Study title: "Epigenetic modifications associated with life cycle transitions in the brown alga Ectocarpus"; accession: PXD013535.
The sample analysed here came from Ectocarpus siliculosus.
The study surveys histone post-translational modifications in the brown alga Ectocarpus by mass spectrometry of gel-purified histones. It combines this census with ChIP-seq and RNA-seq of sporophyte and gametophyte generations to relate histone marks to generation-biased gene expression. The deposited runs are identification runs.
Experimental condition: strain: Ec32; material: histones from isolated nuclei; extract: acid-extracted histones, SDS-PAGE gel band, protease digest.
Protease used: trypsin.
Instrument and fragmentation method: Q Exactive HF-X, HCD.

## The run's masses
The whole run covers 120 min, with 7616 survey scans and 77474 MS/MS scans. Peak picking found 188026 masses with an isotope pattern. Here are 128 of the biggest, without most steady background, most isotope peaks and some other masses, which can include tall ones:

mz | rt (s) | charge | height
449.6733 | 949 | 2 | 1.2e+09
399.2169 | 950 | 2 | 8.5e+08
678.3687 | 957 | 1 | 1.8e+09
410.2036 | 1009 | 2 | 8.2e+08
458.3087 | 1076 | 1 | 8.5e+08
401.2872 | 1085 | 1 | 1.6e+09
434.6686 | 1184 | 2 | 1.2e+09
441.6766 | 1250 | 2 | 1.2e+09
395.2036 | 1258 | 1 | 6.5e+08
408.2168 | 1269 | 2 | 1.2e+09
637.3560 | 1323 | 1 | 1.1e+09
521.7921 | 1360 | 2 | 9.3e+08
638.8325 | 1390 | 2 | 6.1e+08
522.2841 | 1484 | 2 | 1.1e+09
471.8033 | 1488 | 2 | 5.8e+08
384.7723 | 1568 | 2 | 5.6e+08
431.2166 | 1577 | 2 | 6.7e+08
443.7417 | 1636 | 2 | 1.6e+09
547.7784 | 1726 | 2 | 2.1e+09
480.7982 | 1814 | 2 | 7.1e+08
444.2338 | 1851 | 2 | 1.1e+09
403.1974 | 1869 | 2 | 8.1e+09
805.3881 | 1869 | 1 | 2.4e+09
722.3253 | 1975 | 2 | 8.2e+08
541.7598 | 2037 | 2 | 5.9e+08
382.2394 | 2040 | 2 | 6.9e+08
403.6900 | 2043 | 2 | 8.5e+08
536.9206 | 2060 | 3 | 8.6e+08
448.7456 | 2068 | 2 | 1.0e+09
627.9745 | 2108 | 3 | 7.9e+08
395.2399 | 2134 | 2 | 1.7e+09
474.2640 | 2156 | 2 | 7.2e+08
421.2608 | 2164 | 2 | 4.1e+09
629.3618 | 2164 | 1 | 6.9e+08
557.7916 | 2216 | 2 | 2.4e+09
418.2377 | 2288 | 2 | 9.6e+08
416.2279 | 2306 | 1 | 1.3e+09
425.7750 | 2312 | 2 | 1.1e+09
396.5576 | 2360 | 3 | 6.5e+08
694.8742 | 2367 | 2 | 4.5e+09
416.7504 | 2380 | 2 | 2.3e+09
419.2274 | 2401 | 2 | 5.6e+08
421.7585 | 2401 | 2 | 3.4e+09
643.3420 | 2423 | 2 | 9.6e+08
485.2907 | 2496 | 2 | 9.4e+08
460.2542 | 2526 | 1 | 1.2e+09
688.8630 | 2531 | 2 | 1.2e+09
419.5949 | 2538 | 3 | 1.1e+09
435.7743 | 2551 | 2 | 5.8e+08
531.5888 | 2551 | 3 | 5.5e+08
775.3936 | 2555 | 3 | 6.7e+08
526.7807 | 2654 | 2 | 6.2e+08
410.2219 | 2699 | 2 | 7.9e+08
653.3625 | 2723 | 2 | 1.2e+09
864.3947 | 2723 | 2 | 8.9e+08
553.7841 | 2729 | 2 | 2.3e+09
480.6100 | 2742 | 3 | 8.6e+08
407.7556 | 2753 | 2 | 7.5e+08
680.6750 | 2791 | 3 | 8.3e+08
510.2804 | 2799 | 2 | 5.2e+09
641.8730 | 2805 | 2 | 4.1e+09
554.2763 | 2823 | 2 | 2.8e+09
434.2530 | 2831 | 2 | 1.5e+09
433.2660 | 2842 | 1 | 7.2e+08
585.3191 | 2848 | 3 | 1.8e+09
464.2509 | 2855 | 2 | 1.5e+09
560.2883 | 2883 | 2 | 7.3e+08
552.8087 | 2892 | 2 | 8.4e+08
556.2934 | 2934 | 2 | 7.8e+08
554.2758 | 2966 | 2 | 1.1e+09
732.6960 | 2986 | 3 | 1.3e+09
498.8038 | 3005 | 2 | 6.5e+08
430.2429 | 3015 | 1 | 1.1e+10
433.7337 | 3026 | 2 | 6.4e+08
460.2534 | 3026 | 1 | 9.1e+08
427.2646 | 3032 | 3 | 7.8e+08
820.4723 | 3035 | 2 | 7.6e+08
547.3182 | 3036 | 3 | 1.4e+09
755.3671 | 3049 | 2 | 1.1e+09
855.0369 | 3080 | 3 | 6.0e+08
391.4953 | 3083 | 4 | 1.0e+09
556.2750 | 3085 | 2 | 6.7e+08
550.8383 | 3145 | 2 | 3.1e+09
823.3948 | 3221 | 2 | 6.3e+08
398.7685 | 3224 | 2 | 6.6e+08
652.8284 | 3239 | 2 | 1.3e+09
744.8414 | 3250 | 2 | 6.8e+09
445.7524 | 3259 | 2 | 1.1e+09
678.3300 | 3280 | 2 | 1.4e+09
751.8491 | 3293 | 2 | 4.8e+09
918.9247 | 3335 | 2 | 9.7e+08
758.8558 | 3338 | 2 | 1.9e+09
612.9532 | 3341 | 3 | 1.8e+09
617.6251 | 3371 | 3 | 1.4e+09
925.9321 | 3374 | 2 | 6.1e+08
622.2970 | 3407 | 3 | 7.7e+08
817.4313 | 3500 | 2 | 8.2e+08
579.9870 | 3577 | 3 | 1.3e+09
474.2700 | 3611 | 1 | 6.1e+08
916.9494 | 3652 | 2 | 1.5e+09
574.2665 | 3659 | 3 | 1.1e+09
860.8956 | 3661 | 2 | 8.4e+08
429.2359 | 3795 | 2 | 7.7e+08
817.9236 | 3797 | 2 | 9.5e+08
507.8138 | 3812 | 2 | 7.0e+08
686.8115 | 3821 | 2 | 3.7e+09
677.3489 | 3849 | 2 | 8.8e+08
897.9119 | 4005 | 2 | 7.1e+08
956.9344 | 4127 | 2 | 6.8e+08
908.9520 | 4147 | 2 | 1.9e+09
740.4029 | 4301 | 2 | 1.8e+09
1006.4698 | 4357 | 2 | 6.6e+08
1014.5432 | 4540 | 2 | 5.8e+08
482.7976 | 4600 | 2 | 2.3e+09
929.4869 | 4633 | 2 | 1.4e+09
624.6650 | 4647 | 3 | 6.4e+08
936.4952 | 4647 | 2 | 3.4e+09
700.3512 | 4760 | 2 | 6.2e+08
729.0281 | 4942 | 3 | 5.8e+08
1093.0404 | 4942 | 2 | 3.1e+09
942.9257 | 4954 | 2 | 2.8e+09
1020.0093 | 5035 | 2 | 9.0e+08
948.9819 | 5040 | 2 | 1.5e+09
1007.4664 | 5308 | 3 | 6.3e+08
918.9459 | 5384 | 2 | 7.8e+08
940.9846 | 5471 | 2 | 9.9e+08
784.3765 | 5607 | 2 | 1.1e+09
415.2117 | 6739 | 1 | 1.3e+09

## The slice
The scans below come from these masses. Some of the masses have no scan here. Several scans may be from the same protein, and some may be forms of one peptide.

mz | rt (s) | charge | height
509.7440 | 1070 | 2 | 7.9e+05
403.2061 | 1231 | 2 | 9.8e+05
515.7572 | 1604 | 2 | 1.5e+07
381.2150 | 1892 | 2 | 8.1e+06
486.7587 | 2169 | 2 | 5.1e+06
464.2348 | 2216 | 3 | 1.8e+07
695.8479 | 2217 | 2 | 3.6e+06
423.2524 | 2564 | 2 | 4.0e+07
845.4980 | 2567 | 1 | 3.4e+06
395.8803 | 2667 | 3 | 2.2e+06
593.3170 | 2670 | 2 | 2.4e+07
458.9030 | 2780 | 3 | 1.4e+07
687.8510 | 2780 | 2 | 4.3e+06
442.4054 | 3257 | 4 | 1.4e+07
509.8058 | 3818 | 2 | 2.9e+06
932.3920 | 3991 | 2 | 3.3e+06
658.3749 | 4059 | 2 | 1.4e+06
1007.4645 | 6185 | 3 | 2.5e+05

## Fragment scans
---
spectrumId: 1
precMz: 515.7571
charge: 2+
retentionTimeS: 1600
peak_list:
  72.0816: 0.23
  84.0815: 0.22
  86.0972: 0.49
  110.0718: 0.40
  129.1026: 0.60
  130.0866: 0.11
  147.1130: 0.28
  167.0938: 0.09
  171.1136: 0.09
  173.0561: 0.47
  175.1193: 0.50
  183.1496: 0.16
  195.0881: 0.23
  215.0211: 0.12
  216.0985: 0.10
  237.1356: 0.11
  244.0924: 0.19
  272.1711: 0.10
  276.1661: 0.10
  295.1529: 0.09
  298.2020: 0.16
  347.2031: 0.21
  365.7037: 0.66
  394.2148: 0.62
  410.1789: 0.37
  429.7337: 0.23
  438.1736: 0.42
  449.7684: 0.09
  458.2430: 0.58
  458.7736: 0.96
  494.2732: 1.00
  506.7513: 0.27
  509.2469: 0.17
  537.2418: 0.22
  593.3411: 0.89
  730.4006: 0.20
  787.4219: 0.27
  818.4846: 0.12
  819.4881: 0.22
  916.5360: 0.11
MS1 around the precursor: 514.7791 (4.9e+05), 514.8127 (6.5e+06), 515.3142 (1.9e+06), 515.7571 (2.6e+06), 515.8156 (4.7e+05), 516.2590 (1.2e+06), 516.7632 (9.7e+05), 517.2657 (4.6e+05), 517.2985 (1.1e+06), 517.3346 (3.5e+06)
Possible identities:
1. DGAGHVFATR 99%
From: 40S ribosomal protein S4 (Esi_0162_0045, D7FLZ5)
Peak assignments: Imm-V (72.08), Imm-H (110.07), int GH-28 (167.09), b2 (173.06), y1 (175.12), int GH (195.09), a3 (216.10), int HV (237.14), b3 (244.09), y2 (276.17), y3 (347.20), y6(2+) (365.70), y7(2+) (394.21), a5 (410.18), y8(2+) (429.73), b5 (438.17), y9(2+) (458.24), y4 (494.27), prec-18(2+) (506.75), a6 (509.25), b6 (537.24), y5 (593.34), y6 (730.40), y7 (787.42)

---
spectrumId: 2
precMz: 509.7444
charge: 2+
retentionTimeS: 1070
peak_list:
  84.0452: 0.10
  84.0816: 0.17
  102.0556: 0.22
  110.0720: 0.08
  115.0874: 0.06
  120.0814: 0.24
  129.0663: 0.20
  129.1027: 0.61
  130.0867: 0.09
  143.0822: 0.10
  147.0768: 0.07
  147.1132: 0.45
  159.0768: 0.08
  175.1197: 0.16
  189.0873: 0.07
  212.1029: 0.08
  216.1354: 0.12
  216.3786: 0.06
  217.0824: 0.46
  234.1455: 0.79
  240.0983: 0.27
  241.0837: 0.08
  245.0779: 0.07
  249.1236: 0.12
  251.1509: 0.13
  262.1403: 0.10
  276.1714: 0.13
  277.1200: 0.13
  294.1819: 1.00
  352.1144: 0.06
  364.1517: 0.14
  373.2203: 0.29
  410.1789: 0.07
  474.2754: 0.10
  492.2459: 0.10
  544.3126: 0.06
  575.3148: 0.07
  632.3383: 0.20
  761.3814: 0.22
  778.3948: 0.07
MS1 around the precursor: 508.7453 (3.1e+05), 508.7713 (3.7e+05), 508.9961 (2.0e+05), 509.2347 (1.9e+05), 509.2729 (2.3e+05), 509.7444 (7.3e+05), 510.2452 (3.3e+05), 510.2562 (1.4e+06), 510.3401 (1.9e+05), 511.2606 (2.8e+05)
Possible identities:
1. EQEGTTPTR 99%
From: Uncharacterized protein (Esi_0018_0061, D7FNI2)
Peak assignments: Imm-E-18 (84.05), a1 (102.06), y1 (175.12), b2-18 (240.10), b2-17 (241.08), y3 (373.22), y5 (575.31), y6 (632.34), y7 (761.38)

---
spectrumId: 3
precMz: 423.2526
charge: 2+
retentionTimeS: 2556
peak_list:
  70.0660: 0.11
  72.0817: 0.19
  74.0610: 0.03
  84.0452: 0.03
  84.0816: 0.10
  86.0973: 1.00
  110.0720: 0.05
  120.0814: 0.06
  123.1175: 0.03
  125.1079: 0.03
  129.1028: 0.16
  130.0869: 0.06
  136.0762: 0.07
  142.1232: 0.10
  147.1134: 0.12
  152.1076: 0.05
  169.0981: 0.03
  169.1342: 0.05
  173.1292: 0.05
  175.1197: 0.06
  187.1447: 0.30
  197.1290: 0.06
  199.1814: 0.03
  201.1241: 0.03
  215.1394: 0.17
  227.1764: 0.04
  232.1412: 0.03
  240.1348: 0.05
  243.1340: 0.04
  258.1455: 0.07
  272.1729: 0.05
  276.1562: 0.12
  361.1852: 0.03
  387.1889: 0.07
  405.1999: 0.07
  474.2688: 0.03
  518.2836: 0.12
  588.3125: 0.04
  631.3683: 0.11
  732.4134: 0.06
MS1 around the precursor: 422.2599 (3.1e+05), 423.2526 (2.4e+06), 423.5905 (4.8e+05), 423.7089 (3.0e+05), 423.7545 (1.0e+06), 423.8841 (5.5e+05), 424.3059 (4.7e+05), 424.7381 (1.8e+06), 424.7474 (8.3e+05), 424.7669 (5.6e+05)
Possible identities:
1. LTILEEK 99%
From: 40S ribosomal protein S4 (Esi_0162_0045, D7FLZ5)
Peak assignments: Imm-T (74.06), Imm-E-18 (84.05), Imm-K-17 (84.08), Imm-L/I (86.10), y1-18 (129.10), y1-17 (130.09), y1 (147.11), a2 (187.14), b2-18 (197.13), int IL-28 (199.18), b2 (215.14), int IL (227.18), int LE (243.13), y2-18 (258.15), y2 (276.16), y3-18 (387.19), y3 (405.20), y4 (518.28), y5 (631.37), y6 (732.41)

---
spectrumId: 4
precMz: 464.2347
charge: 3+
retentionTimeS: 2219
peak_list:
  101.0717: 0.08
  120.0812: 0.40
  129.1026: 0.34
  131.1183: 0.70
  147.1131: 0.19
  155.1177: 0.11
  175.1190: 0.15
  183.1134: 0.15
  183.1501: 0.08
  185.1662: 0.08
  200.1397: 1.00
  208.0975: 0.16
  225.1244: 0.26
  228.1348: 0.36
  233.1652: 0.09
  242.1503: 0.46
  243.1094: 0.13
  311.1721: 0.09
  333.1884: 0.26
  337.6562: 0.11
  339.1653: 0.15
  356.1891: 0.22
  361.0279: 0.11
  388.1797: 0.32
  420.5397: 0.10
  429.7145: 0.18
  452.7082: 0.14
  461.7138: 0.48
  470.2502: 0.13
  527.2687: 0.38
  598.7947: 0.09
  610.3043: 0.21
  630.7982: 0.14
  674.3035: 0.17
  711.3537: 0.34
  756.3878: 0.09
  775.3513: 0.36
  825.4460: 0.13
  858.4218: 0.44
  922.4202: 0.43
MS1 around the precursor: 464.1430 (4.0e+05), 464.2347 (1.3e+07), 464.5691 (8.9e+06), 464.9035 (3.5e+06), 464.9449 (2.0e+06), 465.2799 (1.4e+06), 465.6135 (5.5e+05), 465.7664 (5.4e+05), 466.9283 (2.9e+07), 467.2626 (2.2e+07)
Possible identities:
1. LQNIFTM[Oxidation]GHGTR 99%
From: 40S ribosomal protein S4 (Esi_0162_0045, D7FLZ5)
Peak assignments: Imm-Q (101.07), Imm-F (120.08), y1 (175.12), int NI-28 (200.14), b2-17 (225.12), int NI (228.13), b2 (242.15), int QN (243.11), y3 (333.19), y6(2+) (337.66), b3-17 (339.17), b3 (356.19), y7(2+) (388.18), y8-64(2+) (429.71), y8-18(2+) (452.71), y8(2+) (461.71), y4 (470.25), y5 (527.27), y6-64 (610.30), y11-17(2+) (630.80), y6 (674.30), y7-64 (711.35), y7 (775.35), y8-64 (858.42), y8 (922.42)

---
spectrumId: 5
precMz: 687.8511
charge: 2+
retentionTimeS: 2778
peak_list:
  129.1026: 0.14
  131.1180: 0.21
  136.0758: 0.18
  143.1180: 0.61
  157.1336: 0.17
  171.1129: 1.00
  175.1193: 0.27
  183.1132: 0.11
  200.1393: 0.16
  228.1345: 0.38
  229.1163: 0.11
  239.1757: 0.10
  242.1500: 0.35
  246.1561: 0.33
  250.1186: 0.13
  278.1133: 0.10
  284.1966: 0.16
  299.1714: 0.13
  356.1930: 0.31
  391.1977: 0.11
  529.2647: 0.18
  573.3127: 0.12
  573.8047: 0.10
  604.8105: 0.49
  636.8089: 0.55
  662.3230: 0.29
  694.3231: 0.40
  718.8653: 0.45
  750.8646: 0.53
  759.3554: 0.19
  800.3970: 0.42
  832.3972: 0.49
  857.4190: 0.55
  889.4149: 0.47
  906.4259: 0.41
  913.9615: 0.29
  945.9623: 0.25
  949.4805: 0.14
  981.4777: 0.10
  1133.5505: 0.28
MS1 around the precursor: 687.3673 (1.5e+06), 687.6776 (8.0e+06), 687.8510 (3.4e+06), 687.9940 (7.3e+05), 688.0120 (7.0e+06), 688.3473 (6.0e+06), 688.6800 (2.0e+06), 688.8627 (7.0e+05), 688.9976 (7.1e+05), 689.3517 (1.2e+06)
Compared with scan 4, this peptide measures about 15.99 Da lighter. Recurring here: that scan's b2, b3 and y1. Moved by the same mass: scan 4's y7 to 759.36, y8 to 906.43.
Possible identities:
1. LQNIFTMGHGTR 90%
From: 40S ribosomal protein S4 (Esi_0162_0045, D7FLZ5)
Peak assignments: y1 (175.12), b2 (242.15), b3 (356.19), y7 (759.36), y8 (906.43), y10 (1133.55)

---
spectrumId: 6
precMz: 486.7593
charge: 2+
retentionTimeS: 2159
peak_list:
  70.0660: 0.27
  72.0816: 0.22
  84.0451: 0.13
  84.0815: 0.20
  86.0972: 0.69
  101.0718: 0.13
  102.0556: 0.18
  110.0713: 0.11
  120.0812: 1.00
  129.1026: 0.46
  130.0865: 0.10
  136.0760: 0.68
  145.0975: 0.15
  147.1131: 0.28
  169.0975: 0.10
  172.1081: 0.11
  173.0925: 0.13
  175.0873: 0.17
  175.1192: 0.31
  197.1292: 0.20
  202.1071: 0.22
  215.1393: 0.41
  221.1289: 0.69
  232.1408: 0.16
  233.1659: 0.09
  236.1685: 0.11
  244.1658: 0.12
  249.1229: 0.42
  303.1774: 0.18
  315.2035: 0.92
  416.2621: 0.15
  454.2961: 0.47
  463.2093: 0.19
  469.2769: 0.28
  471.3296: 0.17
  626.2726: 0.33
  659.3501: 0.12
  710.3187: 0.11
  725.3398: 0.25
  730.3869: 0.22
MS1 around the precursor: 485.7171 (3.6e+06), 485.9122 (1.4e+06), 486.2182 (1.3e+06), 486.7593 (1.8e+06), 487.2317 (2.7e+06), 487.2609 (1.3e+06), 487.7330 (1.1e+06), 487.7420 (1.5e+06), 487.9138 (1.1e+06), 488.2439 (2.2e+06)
Possible identities:
1. EIANELAGR 99%
From: Uncharacterized protein (Esi_0095_0093, D8LU78)
Peak assignments: Imm-E-18 (84.05), Imm-L/I (86.10), a1 (102.06), y1 (175.12), a2 (215.14), y2 (232.14), y3 (303.18), y4 (416.26), y6 (659.35), y7 (730.39)

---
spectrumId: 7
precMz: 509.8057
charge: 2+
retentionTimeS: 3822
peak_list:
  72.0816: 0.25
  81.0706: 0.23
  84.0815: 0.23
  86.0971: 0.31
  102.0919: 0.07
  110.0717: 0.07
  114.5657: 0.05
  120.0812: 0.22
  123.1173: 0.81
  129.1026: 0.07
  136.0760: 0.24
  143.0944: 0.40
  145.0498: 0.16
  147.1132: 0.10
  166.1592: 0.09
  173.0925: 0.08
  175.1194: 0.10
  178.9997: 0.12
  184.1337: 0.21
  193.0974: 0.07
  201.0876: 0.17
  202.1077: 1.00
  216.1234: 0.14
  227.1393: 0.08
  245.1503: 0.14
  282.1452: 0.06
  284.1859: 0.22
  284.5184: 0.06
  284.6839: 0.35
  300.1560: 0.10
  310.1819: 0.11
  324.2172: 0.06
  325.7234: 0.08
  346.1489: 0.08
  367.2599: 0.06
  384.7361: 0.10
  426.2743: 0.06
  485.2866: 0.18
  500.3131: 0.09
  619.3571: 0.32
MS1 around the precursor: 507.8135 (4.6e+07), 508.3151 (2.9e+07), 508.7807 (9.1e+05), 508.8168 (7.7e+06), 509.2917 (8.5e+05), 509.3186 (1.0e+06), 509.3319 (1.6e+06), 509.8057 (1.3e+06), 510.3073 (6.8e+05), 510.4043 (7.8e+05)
Possible identities:
1. GYNILLVAR 60%
From: Uncharacterized protein (Esi_0095_0093, D8LU78), if the peptide is right
Peak assignments: Imm-V (72.08), Imm-L/I (86.10), Imm-Y (136.08), y1 (175.12), a2 (193.10)

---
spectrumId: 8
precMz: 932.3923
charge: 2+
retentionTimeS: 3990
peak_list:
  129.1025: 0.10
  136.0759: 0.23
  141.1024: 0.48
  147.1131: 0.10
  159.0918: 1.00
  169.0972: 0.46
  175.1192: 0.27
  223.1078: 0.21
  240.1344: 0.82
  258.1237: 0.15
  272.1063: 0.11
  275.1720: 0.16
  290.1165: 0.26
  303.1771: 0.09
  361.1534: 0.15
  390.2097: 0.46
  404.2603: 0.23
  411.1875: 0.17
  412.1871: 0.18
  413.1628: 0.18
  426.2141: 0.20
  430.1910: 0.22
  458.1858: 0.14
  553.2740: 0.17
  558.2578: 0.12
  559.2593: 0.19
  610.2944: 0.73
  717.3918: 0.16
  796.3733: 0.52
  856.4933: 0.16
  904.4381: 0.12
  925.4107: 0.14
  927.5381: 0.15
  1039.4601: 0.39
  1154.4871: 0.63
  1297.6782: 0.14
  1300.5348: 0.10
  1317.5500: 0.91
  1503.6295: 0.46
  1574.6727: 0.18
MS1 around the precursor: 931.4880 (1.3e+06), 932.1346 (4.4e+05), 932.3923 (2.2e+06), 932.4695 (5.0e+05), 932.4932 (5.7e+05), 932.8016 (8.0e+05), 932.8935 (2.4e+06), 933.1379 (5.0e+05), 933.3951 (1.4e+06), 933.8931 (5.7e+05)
Possible identities: unknown

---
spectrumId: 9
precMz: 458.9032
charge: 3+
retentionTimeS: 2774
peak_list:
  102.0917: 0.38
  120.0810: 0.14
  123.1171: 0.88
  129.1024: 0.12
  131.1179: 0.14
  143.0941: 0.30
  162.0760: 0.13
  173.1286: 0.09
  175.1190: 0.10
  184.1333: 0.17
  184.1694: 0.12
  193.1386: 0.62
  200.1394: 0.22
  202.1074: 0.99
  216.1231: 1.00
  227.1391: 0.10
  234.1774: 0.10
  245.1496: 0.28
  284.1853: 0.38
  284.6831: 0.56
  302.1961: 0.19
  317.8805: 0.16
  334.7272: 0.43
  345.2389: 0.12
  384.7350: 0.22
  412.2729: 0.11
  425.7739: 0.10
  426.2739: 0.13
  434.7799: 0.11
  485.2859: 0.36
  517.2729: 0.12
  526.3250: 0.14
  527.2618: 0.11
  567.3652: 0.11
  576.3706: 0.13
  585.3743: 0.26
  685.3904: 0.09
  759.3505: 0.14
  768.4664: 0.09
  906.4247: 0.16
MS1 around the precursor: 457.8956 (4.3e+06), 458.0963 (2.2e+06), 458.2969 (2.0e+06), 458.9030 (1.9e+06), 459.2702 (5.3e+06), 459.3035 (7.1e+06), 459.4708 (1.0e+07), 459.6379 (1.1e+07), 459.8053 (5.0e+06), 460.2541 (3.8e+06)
Same neutral mass as scan 5, in a different charge state and at about the same time. The peaks in common include that scan's y1, y7 and y8.
Possible identities:
1. LQNIFTMGHGTR 90%
From: 40S ribosomal protein S4 (Esi_0162_0045, D7FLZ5)
Peak assignments: Imm-F (120.08), y1 (175.12), y5 (527.26), y7 (759.35), y8 (906.42)

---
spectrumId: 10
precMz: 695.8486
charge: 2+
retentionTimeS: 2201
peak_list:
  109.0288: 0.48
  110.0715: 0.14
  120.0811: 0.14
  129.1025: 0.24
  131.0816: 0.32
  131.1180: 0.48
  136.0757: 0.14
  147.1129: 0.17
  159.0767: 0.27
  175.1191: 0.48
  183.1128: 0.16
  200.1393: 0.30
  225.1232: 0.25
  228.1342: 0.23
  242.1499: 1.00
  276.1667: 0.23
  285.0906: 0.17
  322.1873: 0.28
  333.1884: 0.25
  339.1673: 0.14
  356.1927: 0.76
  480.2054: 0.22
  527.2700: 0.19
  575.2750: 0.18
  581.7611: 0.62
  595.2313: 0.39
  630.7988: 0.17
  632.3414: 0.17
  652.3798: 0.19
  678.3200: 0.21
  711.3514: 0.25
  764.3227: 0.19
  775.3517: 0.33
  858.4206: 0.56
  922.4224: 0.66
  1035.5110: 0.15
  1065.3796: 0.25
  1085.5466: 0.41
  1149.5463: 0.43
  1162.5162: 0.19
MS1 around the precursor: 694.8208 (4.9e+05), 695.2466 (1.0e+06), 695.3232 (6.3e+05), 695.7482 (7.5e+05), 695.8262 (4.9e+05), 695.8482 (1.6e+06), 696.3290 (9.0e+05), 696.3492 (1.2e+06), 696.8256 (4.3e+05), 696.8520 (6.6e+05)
The same neutral mass as scan 4, at another charge and at about the same time. Recurring here: that scan's b2, b3, y1, y3, y5, y7 and y8.
Possible identities:
1. LQNIFTM[Oxidation]GHGTR 99%
From: 40S ribosomal protein S4 (Esi_0162_0045, D7FLZ5)
Peak assignments: Imm-H (110.07), Imm-F (120.08), int GT-28 (131.08), int GT (159.08), y1 (175.12), int NI-28 (200.14), b2-17 (225.12), int NI (228.13), b2 (242.15), y2 (276.17), y3 (333.19), b3-17 (339.17), b3 (356.19), y5 (527.27), y10(2+) (575.28), y11-17(2+) (630.80), y7-64 (711.35), y7 (775.35), y8-64 (858.42), y8 (922.42), y9 (1035.51), y10-64 (1085.55), y10 (1149.55)

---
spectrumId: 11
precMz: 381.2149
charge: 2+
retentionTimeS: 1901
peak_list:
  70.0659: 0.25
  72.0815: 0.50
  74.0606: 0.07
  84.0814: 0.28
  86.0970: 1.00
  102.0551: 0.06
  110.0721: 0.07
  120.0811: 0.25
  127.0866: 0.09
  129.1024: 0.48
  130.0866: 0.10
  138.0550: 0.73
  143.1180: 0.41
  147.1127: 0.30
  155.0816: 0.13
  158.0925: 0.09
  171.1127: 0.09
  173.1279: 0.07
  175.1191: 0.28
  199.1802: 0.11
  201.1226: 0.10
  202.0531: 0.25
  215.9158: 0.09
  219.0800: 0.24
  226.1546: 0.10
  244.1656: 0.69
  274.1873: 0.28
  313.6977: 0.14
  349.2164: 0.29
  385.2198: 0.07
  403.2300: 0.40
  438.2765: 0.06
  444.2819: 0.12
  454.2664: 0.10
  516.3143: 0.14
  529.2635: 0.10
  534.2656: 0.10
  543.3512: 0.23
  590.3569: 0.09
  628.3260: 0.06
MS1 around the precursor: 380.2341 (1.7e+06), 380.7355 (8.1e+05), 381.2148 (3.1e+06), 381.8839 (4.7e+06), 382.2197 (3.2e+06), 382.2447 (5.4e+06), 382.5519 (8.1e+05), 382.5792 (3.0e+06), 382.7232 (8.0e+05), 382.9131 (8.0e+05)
Possible identities:
1. AM[Oxidation]VSLPK 99%
From: 40S ribosomal protein S4 (Esi_0162_0045, D7FLZ5)
Peak assignments: Imm-P (70.07), Imm-V (72.08), Imm-K-17 (84.08), Imm-L/I (86.10), y1-18 (129.10), y1-17 (130.09), y1 (147.11), b2-64 (155.08), b2 (219.08), y2-18 (226.15), y2 (244.17), prec-64(2+) (349.22), y4 (444.28), b5-64 (454.27), y5 (543.35)

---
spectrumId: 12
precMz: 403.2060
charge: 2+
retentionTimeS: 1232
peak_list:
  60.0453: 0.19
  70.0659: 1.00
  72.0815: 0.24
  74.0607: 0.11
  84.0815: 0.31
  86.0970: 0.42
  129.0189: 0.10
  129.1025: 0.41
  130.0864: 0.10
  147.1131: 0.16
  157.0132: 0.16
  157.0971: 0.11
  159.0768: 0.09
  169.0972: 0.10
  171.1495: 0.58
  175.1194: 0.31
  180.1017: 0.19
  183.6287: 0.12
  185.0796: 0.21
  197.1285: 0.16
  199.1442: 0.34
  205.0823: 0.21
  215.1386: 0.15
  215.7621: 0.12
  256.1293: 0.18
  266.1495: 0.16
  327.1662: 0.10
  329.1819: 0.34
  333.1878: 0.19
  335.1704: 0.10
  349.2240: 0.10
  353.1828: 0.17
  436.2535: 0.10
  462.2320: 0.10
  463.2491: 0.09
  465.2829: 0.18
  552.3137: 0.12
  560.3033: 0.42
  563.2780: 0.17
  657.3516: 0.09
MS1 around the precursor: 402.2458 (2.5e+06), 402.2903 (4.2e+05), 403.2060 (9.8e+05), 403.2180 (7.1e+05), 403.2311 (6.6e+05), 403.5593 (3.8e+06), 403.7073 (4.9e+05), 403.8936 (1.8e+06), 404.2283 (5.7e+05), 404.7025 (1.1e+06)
Possible identities:
1. ELTEASR 80%
From: Uncharacterized protein (Esi_0095_0093, D8LU78), if the peptide is right
Peak assignments: Imm-S (60.05), Imm-T (74.06), Imm-L/I (86.10), y1 (175.12), a2 (215.14), y3 (333.19), y4 (462.23), y5 (563.28)
Further peaks fit a co-eluting peptide: KAPPASPPSAASK, charge 3, m/z 403.56; its peaks: y1 (147.11), y5 (463.25), b5 (465.28), b6 (552.31), y6 (560.30)

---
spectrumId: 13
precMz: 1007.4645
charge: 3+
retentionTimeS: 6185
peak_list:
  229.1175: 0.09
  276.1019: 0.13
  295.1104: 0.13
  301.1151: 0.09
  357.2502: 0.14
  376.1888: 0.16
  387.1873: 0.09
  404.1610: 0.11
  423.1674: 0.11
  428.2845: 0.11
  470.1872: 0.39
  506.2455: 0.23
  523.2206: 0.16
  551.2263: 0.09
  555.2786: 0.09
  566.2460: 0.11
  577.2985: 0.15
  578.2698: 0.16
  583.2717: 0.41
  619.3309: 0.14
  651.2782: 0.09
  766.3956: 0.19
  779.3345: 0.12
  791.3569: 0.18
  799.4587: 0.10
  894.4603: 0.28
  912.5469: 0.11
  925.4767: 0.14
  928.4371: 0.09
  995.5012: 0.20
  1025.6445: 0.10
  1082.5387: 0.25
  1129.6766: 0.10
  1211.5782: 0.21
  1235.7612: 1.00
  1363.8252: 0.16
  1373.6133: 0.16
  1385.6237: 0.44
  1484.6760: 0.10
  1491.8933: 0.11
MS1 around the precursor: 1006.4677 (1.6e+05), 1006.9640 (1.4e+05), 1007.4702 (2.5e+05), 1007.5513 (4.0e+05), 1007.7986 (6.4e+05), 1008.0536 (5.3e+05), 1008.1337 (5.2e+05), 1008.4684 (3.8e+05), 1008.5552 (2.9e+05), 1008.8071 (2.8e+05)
Possible identities: none found
Several fragments fit a peptide of similar m/z: DIFM[Oxidation]QQPILLELEAPIK, charge 2, m/z 1007.55; its peaks: b2 (229.12), y3 (357.25), b3 (376.19), y4 (428.28), b4 (523.22), b5 (651.28), b6 (779.33), y7 (799.46), y11 (1235.76), y12 (1363.83)

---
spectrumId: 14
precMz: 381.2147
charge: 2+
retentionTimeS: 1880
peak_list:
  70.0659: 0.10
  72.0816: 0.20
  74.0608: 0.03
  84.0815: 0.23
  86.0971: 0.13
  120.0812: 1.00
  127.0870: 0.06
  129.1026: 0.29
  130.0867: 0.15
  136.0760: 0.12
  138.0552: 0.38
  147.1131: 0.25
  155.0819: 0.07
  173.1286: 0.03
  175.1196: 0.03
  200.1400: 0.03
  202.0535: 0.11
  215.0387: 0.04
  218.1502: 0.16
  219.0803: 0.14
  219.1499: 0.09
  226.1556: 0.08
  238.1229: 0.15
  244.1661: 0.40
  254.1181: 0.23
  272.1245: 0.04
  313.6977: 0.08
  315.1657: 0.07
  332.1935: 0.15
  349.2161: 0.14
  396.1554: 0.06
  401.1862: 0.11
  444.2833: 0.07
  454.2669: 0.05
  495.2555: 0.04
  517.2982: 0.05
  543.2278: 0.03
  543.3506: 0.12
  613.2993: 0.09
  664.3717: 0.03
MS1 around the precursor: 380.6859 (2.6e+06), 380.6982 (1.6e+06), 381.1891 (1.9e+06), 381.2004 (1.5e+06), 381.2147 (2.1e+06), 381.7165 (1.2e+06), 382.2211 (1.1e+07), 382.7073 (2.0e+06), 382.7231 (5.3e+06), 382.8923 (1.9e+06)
Same precursor as scan 11 and at about the same time. The peaks in common include that scan's b2, y1, y2, y4 and y5.
Possible identities:
1. AM[Oxidation]VSLPK 99%
From: 40S ribosomal protein S4 (Esi_0162_0045, D7FLZ5)
Peak assignments: Imm-P (70.07), Imm-V (72.08), Imm-K-17 (84.08), Imm-L/I (86.10), y1-18 (129.10), y1-17 (130.09), y1 (147.11), b2-64 (155.08), b2 (219.08), y2-18 (226.16), y2 (244.17), prec-64(2+) (349.22), y4 (444.28), b5-64 (454.27), y5 (543.35)

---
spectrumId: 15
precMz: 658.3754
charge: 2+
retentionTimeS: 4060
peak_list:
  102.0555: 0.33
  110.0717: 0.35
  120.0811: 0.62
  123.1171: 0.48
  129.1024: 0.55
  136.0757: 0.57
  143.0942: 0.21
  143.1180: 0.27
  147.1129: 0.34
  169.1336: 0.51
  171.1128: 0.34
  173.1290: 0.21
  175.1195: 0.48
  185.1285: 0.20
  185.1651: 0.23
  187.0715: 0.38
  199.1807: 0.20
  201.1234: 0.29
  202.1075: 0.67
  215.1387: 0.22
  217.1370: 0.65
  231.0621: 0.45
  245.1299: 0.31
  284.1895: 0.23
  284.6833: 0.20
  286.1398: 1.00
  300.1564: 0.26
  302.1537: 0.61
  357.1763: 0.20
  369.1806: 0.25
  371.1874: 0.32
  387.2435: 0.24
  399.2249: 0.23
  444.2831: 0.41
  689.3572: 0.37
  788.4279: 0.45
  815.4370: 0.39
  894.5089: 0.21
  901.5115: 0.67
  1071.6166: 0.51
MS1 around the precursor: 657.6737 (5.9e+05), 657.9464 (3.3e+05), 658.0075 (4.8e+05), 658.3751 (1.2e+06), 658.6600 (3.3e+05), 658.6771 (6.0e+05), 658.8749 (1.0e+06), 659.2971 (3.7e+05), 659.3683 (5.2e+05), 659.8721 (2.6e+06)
Possible identities:
1. LMGILVQEVGTR 99%
From: Uncharacterized protein (Esi_0018_0061, D7FNI2)
Peak assignments: Imm-E (102.06), y1 (175.12), a2 (217.14), b2 (245.13), int EVG (286.14), b3 (302.15), int VQE (357.18), y6 (689.36), y7 (788.43), y8 (901.51), y10 (1071.62)

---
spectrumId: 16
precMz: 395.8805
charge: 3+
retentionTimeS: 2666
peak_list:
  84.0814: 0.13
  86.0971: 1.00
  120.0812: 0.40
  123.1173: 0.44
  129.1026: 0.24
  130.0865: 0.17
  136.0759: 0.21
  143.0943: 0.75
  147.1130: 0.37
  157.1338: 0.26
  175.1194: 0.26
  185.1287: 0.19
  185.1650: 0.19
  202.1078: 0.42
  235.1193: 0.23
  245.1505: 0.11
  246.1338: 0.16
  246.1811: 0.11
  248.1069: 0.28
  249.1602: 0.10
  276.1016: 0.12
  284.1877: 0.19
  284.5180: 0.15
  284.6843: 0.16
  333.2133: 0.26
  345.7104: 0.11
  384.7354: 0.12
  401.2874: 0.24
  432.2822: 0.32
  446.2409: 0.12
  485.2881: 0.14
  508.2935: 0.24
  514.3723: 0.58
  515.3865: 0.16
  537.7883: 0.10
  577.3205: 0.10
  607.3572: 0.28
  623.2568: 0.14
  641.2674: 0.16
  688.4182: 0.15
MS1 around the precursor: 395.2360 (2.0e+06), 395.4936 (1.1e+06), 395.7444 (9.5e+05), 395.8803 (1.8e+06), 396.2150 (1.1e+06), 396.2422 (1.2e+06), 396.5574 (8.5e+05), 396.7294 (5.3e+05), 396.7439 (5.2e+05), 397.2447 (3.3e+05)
Possible identities:
1. HPGSFDIVSVK 99%
From: 40S ribosomal protein S4 (Esi_0162_0045, D7FLZ5)
Peak assignments: Imm-K-17 (84.08), Imm-L/I (86.10), Imm-F (120.08), y1-18 (129.10), y1-17 (130.09), y1 (147.11), b2 (235.12), y2 (246.18), y3 (333.21), y4 (432.28), b6-18 (623.26), b6 (641.27)

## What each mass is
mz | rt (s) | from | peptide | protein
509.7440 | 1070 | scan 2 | EQEGTTPTR | Uncharacterized protein (D7FNI2)
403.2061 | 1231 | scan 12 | ELTEASR (uncertain) | Uncharacterized protein (D8LU78), if the peptide is right
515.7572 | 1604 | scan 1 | DGAGHVFATR | 40S ribosomal protein S4 (D7FLZ5)
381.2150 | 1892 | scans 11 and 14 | AM[Oxidation]VSLPK | 40S ribosomal protein S4 (D7FLZ5)
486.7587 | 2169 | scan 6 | EIANELAGR | Uncharacterized protein (D8LU78)
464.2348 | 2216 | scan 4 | LQNIFTM[Oxidation]GHGTR | 40S ribosomal protein S4 (D7FLZ5)
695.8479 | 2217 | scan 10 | LQNIFTM[Oxidation]GHGTR | 40S ribosomal protein S4 (D7FLZ5)
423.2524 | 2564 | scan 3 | LTILEEK | 40S ribosomal protein S4 (D7FLZ5)
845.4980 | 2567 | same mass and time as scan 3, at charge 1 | LTILEEK | 40S ribosomal protein S4 (D7FLZ5)
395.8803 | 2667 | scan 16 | HPGSFDIVSVK | 40S ribosomal protein S4 (D7FLZ5)
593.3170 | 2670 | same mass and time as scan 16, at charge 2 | HPGSFDIVSVK | 40S ribosomal protein S4 (D7FLZ5)
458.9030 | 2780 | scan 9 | LQNIFTMGHGTR | 40S ribosomal protein S4 (D7FLZ5)
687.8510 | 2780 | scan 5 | LQNIFTMGHGTR | 40S ribosomal protein S4 (D7FLZ5)
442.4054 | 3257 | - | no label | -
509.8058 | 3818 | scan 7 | GYNILLVAR (uncertain) | Uncharacterized protein (D8LU78), if the peptide is right
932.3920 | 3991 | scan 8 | no label | -
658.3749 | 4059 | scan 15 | LMGILVQEVGTR | Uncharacterized protein (D7FNI2)
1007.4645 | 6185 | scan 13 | no label | -

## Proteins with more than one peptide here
- Scans 1, 3, 4, 5, 9, 10, 11, 14 and 16: 5 peptides of 40S ribosomal protein S4 (Esi_0162_0045, D7FLZ5). These scans cover residues 201-240 and 246-252 of its 262 residues.
- Scans 2 and 15: 2 peptides of Uncharacterized protein (Esi_0018_0061, D7FNI2). These scans cover residues 181-189 and 273-284 of its 474 residues.